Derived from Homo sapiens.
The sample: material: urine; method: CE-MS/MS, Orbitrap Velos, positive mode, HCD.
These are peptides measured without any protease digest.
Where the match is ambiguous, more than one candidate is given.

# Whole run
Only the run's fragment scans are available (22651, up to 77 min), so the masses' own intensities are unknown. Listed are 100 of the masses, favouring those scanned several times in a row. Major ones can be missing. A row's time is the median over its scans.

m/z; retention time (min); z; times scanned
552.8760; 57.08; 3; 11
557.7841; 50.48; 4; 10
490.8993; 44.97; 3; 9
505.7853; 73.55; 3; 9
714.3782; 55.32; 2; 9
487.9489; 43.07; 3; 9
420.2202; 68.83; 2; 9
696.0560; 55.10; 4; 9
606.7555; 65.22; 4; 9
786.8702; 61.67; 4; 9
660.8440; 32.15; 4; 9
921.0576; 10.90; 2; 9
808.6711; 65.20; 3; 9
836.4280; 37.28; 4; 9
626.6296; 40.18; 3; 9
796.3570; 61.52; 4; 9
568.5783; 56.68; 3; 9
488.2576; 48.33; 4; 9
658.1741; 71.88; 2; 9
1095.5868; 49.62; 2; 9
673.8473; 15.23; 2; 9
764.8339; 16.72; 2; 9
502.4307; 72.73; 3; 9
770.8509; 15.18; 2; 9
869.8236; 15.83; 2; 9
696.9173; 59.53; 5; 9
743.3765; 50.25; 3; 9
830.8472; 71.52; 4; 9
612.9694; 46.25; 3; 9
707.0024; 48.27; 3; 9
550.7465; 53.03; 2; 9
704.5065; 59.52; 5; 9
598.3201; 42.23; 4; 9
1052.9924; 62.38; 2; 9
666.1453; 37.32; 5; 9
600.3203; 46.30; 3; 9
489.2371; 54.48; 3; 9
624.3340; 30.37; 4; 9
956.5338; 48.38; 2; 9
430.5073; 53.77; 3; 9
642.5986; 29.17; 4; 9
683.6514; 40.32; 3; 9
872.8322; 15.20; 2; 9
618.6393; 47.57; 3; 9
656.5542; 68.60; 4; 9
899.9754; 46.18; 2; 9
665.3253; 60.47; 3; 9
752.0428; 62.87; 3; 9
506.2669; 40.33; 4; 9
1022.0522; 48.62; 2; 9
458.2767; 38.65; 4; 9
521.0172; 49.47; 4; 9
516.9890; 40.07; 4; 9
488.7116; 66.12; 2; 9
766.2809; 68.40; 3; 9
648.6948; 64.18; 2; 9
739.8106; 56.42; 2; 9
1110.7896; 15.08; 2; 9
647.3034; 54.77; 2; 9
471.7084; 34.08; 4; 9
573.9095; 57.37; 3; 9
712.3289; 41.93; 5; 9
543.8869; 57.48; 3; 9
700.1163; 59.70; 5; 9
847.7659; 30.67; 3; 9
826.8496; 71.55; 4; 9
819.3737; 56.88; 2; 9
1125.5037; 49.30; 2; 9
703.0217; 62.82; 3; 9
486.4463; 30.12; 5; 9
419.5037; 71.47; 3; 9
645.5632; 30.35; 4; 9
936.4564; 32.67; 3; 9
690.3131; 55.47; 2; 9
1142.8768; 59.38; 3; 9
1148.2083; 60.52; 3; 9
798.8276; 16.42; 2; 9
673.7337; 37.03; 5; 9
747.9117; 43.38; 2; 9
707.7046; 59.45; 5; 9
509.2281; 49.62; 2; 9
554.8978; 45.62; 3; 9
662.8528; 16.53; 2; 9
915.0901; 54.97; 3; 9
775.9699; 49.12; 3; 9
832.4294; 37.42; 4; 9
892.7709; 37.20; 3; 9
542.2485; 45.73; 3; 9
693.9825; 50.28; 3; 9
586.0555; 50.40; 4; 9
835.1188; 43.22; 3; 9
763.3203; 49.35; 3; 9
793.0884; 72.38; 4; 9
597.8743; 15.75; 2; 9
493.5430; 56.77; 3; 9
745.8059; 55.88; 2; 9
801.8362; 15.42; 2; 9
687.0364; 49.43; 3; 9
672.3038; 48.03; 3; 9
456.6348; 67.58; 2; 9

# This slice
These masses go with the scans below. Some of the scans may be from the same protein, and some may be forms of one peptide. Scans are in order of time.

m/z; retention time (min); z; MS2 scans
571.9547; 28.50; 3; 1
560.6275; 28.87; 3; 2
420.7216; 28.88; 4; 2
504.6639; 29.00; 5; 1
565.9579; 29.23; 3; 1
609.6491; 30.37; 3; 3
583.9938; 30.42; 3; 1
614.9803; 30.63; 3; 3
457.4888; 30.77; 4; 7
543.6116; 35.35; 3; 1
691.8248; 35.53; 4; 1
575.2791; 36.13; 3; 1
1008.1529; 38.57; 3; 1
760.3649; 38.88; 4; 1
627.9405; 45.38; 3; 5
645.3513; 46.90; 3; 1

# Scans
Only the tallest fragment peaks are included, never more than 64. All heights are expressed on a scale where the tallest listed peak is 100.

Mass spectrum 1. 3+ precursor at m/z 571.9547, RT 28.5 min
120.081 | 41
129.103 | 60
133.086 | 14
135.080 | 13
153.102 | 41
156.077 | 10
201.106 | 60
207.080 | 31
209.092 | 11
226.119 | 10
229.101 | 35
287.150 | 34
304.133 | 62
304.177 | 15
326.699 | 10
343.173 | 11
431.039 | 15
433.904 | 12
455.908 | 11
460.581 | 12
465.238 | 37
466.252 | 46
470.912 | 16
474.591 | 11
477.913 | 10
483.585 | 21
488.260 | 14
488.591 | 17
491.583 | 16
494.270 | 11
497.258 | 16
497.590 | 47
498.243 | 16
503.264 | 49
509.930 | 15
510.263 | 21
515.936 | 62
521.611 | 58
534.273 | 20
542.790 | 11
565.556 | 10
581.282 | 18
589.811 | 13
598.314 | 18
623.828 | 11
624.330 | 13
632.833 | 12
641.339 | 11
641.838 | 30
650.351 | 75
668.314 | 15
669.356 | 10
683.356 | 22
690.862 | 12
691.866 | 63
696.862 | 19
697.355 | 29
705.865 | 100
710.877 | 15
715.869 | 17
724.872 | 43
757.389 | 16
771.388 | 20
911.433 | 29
What it could be:
  FRYNSKDRKSQPMG 99%
Peak annotations: immonium F = 120.081 | y2 = 207.080 | b2-NH3 = 287.150 | y3 = 304.133 | b2 = 304.177 | b8++ = 534.273 | b4 = 581.282 | b9-NH3++ = 589.811 | b10-H2O++ = 632.833 | b10++ = 641.838 | b5 = 668.314 | b11-H2O++ = 696.862 | b11-NH3++ = 697.355 | b11++ = 705.865 | b7 = 911.433

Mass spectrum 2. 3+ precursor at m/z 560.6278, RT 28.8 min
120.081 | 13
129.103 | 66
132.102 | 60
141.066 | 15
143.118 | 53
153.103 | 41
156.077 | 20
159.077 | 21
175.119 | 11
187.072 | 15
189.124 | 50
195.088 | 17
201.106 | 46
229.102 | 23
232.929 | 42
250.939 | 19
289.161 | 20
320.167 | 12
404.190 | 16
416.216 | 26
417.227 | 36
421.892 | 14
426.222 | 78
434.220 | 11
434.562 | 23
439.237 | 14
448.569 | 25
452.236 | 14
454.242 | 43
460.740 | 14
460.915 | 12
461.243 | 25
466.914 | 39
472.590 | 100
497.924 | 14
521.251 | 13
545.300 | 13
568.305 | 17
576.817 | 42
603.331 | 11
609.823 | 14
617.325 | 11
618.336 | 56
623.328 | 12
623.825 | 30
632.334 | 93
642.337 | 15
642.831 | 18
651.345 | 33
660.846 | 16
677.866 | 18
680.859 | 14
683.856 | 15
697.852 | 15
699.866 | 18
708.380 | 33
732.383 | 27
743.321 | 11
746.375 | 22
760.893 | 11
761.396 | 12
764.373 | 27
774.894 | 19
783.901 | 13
What it could be:
  RYNSKDRKSQPMGL 99%
Peak annotations: y1 = 132.102 | y2 = 189.124 | b3 = 434.220 | y12+++ = 454.242 | b7++ = 460.740 | b4 = 521.251 | b9++ = 568.305 | b10-H2O++ = 623.328 | y11++ = 623.825 | b10++ = 632.334 | b11++ = 680.859 | b12++ = 746.375 | b6 = 764.373 | b13++ = 774.894

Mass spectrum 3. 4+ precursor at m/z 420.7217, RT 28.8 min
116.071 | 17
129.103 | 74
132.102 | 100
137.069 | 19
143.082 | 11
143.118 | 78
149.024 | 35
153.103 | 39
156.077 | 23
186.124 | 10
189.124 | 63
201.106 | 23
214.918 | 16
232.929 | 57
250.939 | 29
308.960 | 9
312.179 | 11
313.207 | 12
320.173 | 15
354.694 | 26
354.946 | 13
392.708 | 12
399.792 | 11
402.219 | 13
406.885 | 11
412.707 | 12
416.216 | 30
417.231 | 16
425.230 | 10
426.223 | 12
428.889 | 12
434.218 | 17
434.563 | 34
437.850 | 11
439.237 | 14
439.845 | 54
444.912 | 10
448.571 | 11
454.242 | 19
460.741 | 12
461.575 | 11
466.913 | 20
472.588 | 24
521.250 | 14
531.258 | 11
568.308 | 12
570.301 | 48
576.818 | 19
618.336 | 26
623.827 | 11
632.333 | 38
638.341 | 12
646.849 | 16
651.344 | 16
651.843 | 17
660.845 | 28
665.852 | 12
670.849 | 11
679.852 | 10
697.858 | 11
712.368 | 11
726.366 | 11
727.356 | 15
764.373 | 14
Same neutral mass as scan 2, at another charge and at about the same time. Recurring here: scan 2's b4, b6, b7++, b9++, b10++, y1, y2 and y11++.
What it could be:
  RYNSKDRKSQPMGL 99%
Peak annotations: y1 = 132.102 | y2 = 189.124 | b2 = 320.173 | b3 = 434.218 | b11+++ = 454.242 | b7++ = 460.741 | b4 = 521.250 | b9++ = 568.308 | y11++ = 623.827 | b10++ = 632.333 | b6 = 764.373

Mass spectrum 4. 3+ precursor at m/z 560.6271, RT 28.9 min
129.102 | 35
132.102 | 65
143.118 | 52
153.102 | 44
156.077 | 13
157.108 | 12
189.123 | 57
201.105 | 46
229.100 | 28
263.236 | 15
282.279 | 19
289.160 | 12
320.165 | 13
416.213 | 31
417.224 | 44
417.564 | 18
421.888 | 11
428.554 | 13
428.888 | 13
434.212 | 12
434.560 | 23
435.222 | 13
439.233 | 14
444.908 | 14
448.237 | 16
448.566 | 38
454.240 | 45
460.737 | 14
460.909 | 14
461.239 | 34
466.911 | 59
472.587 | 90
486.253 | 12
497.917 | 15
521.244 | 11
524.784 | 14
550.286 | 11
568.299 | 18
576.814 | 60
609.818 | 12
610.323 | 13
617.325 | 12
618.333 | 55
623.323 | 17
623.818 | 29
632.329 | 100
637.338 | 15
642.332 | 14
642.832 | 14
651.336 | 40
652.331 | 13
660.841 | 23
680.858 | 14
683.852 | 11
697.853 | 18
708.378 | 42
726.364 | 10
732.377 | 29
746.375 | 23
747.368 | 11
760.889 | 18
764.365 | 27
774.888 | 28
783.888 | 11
The same neutral mass as scan 3, in a different charge state and at about the same time. Recurring here: that scan's b3, b4, b6, b7++, b9++, b10++, y1 and y2.
What it could be:
  RYNSKDRKSQPMGL 99%
Peak annotations: y1 = 132.102 | y2 = 189.123 | y3 = 320.165 | b3 = 434.212 | y12+++ = 454.240 | b7++ = 460.737 | b4 = 521.244 | b8++ = 524.784 | b9++ = 568.299 | b10-H2O++ = 623.323 | b10-NH3++ = 623.818 | b10++ = 632.329 | b11++ = 680.858 | b12++ = 746.375 | b6 = 764.365 | b13++ = 774.888

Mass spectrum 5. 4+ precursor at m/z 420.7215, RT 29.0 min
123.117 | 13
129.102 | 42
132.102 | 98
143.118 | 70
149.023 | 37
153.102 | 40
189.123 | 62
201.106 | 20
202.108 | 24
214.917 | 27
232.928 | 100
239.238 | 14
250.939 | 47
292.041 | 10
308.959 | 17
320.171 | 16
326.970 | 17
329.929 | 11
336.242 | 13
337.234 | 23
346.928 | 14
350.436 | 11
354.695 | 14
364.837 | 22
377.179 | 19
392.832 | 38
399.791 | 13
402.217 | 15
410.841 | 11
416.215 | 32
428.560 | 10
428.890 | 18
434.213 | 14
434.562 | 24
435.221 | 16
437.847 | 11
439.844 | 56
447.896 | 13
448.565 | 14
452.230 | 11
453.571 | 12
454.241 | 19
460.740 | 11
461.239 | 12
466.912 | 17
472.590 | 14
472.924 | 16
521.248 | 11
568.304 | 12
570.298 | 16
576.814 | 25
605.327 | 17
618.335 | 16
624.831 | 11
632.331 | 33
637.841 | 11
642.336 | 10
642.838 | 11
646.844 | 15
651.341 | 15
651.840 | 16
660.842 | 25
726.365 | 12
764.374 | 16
Same precursor as scan 3 and at about the same time. The peaks in common include scan 3's b4, b6, b7++, b9++, b10++, b11+++, y1 and y2.
What it could be:
  RYNSKDRKSQPMGL 99%
Peak annotations: y1 = 132.102 | y2 = 189.123 | b2 = 320.171 | p-H2O++++ = 416.215 | b3 = 434.213 | b7-NH3++ = 452.230 | b11+++ = 454.241 | b7++ = 460.740 | b7++ 13C = 461.239 | b4 = 521.248 | b9++ = 568.304 | b10++ = 632.331 | b6 = 764.374

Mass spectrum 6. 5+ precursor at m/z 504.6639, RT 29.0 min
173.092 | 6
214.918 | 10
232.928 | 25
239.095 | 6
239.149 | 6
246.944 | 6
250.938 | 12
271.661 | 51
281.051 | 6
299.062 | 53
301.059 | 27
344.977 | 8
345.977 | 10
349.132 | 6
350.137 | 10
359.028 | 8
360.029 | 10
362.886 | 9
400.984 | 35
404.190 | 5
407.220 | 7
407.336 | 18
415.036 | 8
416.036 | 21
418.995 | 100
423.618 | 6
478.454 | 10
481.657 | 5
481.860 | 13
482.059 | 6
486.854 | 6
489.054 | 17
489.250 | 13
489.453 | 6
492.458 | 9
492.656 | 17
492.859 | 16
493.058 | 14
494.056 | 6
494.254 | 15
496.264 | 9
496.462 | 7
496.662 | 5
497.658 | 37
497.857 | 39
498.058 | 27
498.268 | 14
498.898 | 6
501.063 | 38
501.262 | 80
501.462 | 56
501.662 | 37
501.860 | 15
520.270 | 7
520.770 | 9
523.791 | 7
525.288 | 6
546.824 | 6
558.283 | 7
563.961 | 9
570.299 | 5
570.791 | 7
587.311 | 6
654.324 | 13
What it could be:
  DRRPSRQTPRETPEAAEGRRPG 90%
Peak annotations: y2 = 173.092 | y5++ = 271.661 | y8++ = 407.220 | y21^5 = 481.657 | y21^5 13C = 481.860 | y21^5 13C2 = 482.059 | p-H2O^5 = 501.063 | p-NH3^5 = 501.262 | p-NH3^5 13C = 501.462 | p-NH3^5 13C2 = 501.662 | p-NH3^5 13C3 = 501.860 | y10++ = 520.270 | y10++ 13C = 520.770 | b4 = 525.288 | int. PSRQT = 570.299 | y11++ = 570.791 | y6-NH3 = 654.324

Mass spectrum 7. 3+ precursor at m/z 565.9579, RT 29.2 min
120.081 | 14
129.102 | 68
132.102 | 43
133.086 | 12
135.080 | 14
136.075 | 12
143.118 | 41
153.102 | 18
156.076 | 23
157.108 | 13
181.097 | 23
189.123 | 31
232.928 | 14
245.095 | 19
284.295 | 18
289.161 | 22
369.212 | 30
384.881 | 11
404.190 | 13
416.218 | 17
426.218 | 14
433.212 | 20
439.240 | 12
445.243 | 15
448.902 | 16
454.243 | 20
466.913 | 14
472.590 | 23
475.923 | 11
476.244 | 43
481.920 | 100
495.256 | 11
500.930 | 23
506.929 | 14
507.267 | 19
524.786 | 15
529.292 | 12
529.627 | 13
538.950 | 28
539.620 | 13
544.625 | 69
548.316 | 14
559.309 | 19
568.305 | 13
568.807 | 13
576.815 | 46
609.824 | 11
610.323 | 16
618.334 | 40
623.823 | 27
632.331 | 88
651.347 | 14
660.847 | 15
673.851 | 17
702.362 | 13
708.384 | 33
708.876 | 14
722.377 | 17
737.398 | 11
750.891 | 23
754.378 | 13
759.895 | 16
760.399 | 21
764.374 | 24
Against scan 2, this peptide measures about 15.99 Da heavier. The peaks in common include that scan's b6, b9++, b10++, y1 and y2. Moved by the same mass, divided by the ion's charge: scan 2's b12++ to 754.378.
What it could be:
  RYNSKDRKSQPM[Oxidation]GL 90%
Peak annotations: y1 = 132.102 | immonium Y = 136.075 | y2 = 189.123 | y4-CH4SO = 369.212 | y4 = 433.212 | b8++ = 524.786 | p-CH4SO+++ = 544.625 | b9++ = 568.305 | b9++ 13C = 568.807 | b10-NH3++ = 623.823 | b10++ = 632.331 | b12++ = 754.378 | b6 = 764.374

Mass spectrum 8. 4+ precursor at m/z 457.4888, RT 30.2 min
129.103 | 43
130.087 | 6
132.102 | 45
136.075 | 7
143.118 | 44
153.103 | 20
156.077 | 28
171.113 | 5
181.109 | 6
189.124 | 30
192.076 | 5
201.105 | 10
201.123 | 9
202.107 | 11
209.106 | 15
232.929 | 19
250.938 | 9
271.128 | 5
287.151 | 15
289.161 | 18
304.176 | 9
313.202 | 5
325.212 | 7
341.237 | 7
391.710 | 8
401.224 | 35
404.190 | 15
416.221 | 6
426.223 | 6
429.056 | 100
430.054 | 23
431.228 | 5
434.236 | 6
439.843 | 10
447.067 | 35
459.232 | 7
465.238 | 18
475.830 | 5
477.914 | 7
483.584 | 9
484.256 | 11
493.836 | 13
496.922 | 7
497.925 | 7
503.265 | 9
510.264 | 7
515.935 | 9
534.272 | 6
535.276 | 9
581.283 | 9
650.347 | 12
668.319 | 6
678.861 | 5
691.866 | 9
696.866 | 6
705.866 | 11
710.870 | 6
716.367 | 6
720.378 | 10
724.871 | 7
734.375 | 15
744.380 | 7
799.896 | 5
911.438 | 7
Relative to scan 1, this peptide measures about 113.08 Da heavier. Shared peaks include scan 1's b2, b4, b5, b7, b8++ and b11++.
What it could be:
  FRYNSKDRKSQPMGL 99%
Peak annotations: y1 = 132.102 | immonium Y = 136.075 | y2-H2O = 171.113 | y2 = 189.124 | b2-NH3 = 287.151 | b2 = 304.176 | y11+++ = 416.221 | b12+++ = 503.265 | b8++ = 534.272 | b4 = 581.283 | b5 = 668.319 | b11-H2O++ = 696.866 | b11++ = 705.866 | b7 = 911.438

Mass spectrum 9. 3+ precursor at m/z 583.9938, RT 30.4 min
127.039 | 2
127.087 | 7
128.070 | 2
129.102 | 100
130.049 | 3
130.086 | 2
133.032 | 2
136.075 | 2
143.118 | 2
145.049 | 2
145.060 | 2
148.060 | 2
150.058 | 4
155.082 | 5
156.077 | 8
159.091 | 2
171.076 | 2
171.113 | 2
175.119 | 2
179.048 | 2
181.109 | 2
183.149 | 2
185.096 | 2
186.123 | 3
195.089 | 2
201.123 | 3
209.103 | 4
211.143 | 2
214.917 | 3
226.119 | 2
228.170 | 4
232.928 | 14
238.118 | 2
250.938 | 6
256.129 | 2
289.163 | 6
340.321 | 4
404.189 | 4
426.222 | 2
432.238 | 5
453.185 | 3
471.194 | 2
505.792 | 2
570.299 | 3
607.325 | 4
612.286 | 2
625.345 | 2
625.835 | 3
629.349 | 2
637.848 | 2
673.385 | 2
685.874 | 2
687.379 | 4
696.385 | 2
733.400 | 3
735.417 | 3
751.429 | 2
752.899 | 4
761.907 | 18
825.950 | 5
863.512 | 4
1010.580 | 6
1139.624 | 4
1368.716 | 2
What it could be:
  VKGPTQEFKKRTTVM 99%
Peak annotations: y1 = 150.058 | b2-NH3 = 211.143 | b2 = 228.170 | int. GPT-H2O = 238.118 | int. GPT = 256.129 | y8++ = 505.792 | y5 = 607.325 | y10-H2O++ = 625.345 | y10-NH3++ = 625.835 | y12++ = 733.400 | y6 = 735.417 | b13++ = 751.429 | y13-H2O++ = 752.899 | y13++ = 761.907 | y14++ = 825.950 | y7 = 863.512 | y8 = 1010.580 | y9 = 1139.624 | y11 = 1368.716

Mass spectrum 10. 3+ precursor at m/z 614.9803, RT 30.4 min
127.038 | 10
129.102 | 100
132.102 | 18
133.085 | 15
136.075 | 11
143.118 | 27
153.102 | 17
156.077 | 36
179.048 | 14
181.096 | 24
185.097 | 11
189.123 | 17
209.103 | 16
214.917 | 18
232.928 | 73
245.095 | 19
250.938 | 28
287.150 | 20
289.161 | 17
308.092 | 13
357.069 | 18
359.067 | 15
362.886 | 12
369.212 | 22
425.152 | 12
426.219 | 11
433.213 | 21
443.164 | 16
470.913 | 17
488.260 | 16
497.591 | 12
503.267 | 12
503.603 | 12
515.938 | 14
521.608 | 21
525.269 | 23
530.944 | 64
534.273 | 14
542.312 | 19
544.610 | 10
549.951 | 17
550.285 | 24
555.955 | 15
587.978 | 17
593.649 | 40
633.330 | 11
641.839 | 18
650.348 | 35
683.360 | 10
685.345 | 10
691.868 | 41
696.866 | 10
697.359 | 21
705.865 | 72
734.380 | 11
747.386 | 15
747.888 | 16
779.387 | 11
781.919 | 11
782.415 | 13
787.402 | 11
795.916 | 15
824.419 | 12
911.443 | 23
Relative to scan 8, the neutral mass is about 15.99 Da heavier. Shared peaks include scan 8's b7, b8++, b11++, y1 and y2.
What it could be:
  FRYNSKDRKSQPM[Oxidation]GL 90%
Peak annotations: y1 = 132.102 | immonium Y = 136.075 | y2 = 189.123 | b2-NH3 = 287.150 | y4-CH4SO = 369.212 | y4 = 433.213 | b8-H2O++ = 525.269 | b8++ = 534.273 | p-CH4SO+++ = 593.649 | b10-NH3++ = 633.330 | b10++ = 641.839 | b11-H2O++ = 696.866 | b11-NH3++ = 697.359 | b11++ = 705.865 | b6-NH3 = 779.387 | b7 = 911.443

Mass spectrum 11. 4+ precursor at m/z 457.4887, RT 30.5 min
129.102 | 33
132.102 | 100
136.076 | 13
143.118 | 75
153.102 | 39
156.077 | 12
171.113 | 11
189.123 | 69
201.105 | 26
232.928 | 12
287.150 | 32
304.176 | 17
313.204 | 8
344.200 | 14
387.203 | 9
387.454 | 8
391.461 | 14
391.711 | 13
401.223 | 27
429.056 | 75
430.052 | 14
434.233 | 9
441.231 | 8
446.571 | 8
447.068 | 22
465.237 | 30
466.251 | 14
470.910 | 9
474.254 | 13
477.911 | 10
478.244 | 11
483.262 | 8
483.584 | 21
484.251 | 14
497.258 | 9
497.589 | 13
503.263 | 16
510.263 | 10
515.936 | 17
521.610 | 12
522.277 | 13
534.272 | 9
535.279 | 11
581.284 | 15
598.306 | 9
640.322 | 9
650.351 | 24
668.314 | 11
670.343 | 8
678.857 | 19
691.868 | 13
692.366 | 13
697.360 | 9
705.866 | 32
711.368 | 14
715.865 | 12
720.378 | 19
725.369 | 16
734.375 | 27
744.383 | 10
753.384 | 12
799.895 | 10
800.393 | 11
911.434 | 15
The same precursor as scan 8 and at about the same time. Shared peaks include scan 8's b4, b5, b7, b8++, b11++, b12+++, y1 and y2.
What it could be:
  FRYNSKDRKSQPMGL 99%
Peak annotations: y1 = 132.102 | immonium Y = 136.076 | y2-H2O = 171.113 | y2 = 189.123 | b2-NH3 = 287.150 | b2 = 304.176 | b11+++ = 470.910 | b12+++ = 503.263 | b8++ = 534.272 | b4 = 581.284 | a5 = 640.322 | b5 = 668.314 | b11++ = 705.866 | y13-H2O++ = 753.384 | b7 = 911.434

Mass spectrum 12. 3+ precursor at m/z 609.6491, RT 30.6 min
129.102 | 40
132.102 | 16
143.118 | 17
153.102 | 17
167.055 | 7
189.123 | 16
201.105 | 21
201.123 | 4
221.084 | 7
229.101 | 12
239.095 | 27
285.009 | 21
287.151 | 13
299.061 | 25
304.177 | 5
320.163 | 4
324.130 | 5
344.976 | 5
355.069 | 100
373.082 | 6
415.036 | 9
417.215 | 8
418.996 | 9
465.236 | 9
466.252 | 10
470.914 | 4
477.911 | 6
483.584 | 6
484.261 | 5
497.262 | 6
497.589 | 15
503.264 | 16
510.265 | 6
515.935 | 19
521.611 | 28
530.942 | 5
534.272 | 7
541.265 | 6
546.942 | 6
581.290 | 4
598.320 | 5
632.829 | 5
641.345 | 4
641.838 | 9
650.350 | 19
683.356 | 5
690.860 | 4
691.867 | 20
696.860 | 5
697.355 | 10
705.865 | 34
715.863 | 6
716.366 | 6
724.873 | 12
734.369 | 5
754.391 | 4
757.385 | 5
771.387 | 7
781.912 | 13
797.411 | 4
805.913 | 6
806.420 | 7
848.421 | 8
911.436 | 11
Same neutral mass as scan 11, in a different charge state and at about the same time. The peaks in common include that scan's b2, b7, b8++, b11++, y1 and y2.
What it could be:
  FRYNSKDRKSQPMGL 99%
Peak annotations: y1 = 132.102 | y2 = 189.123 | b2-NH3 = 287.151 | b2 = 304.177 | y3 = 320.163 | y4 = 417.215 | b8++ = 534.272 | b9++ = 598.320 | b10-H2O++ = 632.829 | b10++ = 641.838 | b11-H2O++ = 696.860 | b11-NH3++ = 697.355 | b11++ = 705.865 | b12++ = 754.391 | b14++ = 848.421 | b7 = 911.436

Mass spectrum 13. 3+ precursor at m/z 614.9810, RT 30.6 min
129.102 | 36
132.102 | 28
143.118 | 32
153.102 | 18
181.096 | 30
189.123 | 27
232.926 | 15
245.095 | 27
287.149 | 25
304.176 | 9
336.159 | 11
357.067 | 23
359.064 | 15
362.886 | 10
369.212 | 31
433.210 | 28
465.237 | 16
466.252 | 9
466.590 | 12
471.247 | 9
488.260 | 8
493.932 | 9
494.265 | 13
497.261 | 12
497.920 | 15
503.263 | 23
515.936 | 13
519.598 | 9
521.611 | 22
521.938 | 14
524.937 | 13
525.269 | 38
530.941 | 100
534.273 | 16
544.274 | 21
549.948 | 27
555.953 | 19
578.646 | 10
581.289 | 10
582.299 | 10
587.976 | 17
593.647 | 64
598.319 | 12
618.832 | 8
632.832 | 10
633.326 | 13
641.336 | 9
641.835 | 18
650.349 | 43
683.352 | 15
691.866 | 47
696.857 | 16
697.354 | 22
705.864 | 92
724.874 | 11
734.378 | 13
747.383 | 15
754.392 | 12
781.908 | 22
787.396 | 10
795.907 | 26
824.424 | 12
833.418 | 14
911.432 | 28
Same precursor as scan 10 and at about the same time. Shared peaks include that scan's b7, b8++, b10++, b11++, y1, y2 and y4.
What it could be:
  FRYNSKDRKSQPM[Oxidation]GL 99%
Peak annotations: y1 = 132.102 | y2 = 189.123 | b2-NH3 = 287.149 | b2 = 304.176 | y3 = 336.159 | y4-CH4SO = 369.212 | y4 = 433.210 | b8-H2O++ = 525.269 | b8++ = 534.273 | p-CH4SO+++ = 593.647 | b9++ = 598.319 | b10-H2O++ = 632.832 | b10-NH3++ = 633.326 | b10++ = 641.835 | b11-H2O++ = 696.857 | b11-NH3++ = 697.354 | b11++ = 705.864 | b12++ = 754.392 | b7 = 911.432

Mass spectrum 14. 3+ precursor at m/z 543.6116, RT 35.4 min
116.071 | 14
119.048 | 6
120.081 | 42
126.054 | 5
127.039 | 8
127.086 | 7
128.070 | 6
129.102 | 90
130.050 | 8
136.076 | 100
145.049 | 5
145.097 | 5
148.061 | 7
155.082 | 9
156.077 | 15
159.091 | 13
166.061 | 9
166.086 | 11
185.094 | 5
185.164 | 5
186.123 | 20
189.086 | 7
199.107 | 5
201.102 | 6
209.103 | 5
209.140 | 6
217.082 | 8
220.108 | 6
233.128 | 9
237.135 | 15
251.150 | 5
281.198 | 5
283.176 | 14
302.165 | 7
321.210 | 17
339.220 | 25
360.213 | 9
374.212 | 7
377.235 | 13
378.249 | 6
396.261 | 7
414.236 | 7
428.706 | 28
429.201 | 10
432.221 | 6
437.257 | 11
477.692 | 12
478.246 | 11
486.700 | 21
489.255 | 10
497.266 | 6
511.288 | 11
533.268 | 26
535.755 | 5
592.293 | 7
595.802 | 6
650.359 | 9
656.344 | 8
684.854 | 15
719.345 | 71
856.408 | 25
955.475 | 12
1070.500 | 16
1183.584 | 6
What it could be:
  YPGKIDVHWTRAGE 99%
Peak annotations: int. PG-CO = 127.086 | y1-H2O = 130.050 | immonium Y = 136.076 | y1 = 148.061 | int. PG = 155.082 | immonium W = 159.091 | int. GK = 186.123 | int. VH-CO = 209.140 | a2 = 233.128 | int. VH = 237.135 | int. PGK = 283.176 | int. PGKI = 396.261 | int. GKID = 414.236 | y7++ = 428.706 | y4 = 432.221 | y8++ = 478.246 | y13+++ = 489.255 | int. PGKID = 511.288 | y5 = 533.268 | y9++ = 535.755 | y10++ = 592.293 | y11++ = 656.344 | y12++ = 684.854 | y6 = 719.345 | y7 = 856.408 | y8 = 955.475 | y9 = 1070.500 | y10 = 1183.584

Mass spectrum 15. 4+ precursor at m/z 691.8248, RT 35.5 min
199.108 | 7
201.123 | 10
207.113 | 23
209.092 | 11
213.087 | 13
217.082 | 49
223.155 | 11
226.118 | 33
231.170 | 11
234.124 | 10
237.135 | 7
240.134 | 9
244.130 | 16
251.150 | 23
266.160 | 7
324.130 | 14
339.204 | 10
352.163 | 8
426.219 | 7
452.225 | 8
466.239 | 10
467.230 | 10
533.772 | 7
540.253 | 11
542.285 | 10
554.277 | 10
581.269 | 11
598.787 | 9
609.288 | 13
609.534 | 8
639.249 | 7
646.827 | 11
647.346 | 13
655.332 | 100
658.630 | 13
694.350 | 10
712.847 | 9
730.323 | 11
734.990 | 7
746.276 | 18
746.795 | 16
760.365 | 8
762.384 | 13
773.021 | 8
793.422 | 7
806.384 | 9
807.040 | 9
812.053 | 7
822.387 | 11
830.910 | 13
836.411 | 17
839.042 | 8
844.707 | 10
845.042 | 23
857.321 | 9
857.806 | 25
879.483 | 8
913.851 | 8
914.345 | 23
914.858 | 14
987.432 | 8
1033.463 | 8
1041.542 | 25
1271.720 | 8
What it could be: no peptide assigned

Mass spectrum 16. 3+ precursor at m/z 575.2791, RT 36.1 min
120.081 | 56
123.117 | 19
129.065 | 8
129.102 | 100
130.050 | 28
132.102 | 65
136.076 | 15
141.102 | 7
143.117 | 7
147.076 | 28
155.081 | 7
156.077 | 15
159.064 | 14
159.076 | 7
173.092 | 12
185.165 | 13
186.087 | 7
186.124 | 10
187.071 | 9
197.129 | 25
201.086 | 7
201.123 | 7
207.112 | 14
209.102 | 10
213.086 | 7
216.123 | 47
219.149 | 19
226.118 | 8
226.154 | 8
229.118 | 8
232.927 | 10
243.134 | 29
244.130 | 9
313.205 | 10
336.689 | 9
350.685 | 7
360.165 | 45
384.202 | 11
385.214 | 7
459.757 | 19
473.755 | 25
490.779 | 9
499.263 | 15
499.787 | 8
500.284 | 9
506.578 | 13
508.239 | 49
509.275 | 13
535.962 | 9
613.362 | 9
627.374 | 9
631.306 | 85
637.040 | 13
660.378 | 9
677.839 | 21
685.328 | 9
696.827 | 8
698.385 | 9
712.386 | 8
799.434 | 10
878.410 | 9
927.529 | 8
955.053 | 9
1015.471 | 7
What it could be:
  FVHARTPHAEDMAEL 99%
Peak annotations: immonium F = 120.081 | y1 = 132.102 | a2 = 219.149 | y2-H2O = 243.134 | b3 = 384.202 | b8++ = 473.755 | b9++ = 509.275 | b11++ = 631.306 | b12++ = 696.827 | b6 = 712.386

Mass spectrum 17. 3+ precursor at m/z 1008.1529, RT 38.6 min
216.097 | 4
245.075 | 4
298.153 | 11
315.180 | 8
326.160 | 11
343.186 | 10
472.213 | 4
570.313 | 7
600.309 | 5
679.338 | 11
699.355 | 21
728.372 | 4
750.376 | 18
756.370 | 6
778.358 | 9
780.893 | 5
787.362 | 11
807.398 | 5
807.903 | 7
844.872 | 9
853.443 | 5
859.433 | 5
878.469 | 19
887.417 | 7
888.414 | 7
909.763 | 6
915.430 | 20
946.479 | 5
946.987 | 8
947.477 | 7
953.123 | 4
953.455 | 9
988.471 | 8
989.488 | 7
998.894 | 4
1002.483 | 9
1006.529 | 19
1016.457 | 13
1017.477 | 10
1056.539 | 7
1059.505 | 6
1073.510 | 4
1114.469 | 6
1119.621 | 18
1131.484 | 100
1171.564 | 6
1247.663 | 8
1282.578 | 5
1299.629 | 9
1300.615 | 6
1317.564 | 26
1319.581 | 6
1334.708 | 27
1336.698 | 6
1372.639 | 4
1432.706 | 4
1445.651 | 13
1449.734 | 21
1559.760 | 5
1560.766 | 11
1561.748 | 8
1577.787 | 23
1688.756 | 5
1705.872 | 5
What it could be:
  WRQVEGMEDWKQDSQLQKAREDIF 99%
Peak annotations: int. SQ = 216.097 | int. ED = 245.075 | int. WK = 315.180 | b2-NH3 = 326.160 | b2 = 343.186 | int. ARED = 472.213 | b4 = 570.313 | y5 = 679.338 | b5 = 699.355 | y6 = 750.376 | b6 = 756.370 | b12-H2O++ = 778.358 | b12++ = 787.362 | b13++ = 844.872 | y14++ = 853.443 | y7 = 878.469 | b7 = 887.417 | b7 13C = 888.414 | y15++ = 946.479 | y15++ 13C = 946.987 | p-NH3+++ = 1002.483 | y8 = 1006.529 | b8 = 1016.457 | y17-H2O++ = 1059.505 | y9 = 1119.621 | b9 = 1131.484 | y10 = 1247.663 | b10 = 1317.564 | y11 = 1334.708 | b22++ = 1372.639 | y12-NH3 = 1432.706 | b11 = 1445.651 | y12 = 1449.734 | y13-NH3 = 1560.766 | y13 = 1577.787 | b13 = 1688.756 | y14 = 1705.872

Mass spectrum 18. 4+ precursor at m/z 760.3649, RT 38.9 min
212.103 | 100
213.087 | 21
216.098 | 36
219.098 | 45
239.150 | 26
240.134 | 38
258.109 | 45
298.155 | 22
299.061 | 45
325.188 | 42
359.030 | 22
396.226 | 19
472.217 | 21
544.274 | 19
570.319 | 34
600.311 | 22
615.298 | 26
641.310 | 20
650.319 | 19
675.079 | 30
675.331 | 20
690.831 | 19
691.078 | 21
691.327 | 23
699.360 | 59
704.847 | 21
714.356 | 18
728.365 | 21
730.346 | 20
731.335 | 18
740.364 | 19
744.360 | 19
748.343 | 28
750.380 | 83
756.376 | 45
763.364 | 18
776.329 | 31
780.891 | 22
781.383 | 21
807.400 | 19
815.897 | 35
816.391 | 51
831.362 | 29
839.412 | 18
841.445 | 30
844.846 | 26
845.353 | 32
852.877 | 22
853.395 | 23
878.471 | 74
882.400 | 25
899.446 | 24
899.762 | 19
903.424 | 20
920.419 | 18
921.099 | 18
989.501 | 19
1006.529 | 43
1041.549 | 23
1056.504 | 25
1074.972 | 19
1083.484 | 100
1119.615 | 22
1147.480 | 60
Against scan 17, the neutral mass is about 15.99 Da heavier. Recurring here: that scan's b4, b5, b6, y6, y7, y8 and y9. Moved by the same mass, divided by the ion's charge: that scan's b7 to 903.424, b9 to 1147.480, b13++ to 852.877.
What it could be:
  WRQVEGM[Oxidation]EDWKQDSQLQKAREDIF 99%
Peak annotations: int. ARED = 472.217 | b4 = 570.319 | b5 = 699.360 | b11++ = 731.335 | y6 = 750.380 | b6 = 756.376 | y13-NH3++ = 780.891 | b20+++ = 839.412 | b13++ = 852.877 | y7 = 878.471 | b7 = 903.424 | y8-NH3 = 989.501 | y8 = 1006.529 | b9-CH4SO = 1083.484 | y9 = 1119.615 | b9 = 1147.480

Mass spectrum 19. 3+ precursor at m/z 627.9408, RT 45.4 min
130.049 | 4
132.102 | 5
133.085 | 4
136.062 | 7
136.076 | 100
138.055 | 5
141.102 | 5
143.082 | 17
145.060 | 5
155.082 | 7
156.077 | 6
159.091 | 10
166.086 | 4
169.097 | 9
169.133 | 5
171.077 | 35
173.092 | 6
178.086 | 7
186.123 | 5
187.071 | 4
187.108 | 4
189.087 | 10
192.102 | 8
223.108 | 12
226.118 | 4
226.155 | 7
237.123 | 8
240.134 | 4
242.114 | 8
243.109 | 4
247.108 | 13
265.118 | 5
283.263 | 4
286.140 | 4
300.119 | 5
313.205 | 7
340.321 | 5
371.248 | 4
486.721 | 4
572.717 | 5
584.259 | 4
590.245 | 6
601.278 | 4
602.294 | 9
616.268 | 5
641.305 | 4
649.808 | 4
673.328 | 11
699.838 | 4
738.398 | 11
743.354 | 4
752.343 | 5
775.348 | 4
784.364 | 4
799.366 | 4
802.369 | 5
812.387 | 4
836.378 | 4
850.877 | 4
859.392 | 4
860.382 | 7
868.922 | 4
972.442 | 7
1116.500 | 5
What it could be: not identified

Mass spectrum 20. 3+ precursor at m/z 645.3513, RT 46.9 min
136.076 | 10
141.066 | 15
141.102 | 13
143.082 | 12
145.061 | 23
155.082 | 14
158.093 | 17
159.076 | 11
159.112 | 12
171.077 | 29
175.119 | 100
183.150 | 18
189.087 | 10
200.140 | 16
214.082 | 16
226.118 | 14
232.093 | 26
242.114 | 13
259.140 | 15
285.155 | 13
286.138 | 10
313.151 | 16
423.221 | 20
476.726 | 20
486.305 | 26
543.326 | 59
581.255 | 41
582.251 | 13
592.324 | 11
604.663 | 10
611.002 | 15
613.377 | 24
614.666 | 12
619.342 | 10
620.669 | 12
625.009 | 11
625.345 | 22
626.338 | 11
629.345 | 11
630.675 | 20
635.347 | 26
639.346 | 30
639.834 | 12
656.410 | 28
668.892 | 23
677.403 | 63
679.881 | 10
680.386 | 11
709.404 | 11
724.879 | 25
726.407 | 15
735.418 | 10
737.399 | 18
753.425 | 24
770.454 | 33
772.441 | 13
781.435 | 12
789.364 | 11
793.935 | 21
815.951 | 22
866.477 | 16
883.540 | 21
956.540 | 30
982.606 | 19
What it could be:
  SVCKASNRRPSVYLPTR 35%
Peak annotations: immonium Y = 136.076 | y1-NH3 = 158.093 | a2 = 159.112 | y1 = 175.119 | y2-NH3 = 259.140 | y4 = 486.305 | p-H2O+++ = 639.346 | y11++ = 679.881 | y11++ 13C = 680.386 | b13++ = 724.879

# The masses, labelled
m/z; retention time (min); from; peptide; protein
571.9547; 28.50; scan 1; FRYNSKDRKSQPMG; AZGP1
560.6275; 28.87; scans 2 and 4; RYNSKDRKSQPMGL; AZGP1
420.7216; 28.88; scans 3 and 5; RYNSKDRKSQPMGL; AZGP1
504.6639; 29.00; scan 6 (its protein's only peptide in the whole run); DRRPSRQTPRETPEAAEGRRPG; INAFM1 (rests on one peptide)
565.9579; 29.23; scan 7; RYNSKDRKSQPM[Oxidation]GL; AZGP1
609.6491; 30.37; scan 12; FRYNSKDRKSQPMGL; AZGP1
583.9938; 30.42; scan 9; VKGPTQEFKKRTTVM; A2M
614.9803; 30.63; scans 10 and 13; FRYNSKDRKSQPM[Oxidation]GL; AZGP1
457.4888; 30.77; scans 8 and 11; FRYNSKDRKSQPMGL; AZGP1
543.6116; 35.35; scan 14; YPGKIDVHWTRAGE; AZGP1
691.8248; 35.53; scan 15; unlabelled; -
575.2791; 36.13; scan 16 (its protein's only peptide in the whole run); FVHARTPHAEDMAEL; CDH13 (rests on one peptide)
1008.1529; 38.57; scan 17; WRQVEGMEDWKQDSQLQKAREDIF; AZGP1
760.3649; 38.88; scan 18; WRQVEGM[Oxidation]EDWKQDSQLQKAREDIF; AZGP1
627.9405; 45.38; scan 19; unlabelled; -
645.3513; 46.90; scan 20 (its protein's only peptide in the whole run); SVCKASNRRPSVYLPTR (only a guess); DDA1, if the peptide is right (rests on one peptide)

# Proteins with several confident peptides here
- Scans 1, 2, 3, 4, 5, 7, 8, 10, 11, 12, 13, 14, 17 and 18: 5 peptides of Zinc-alpha-2-glycoprotein (AZGP1, P25311). These scans cover residues 59-97 and 231-244 of its 298 residues.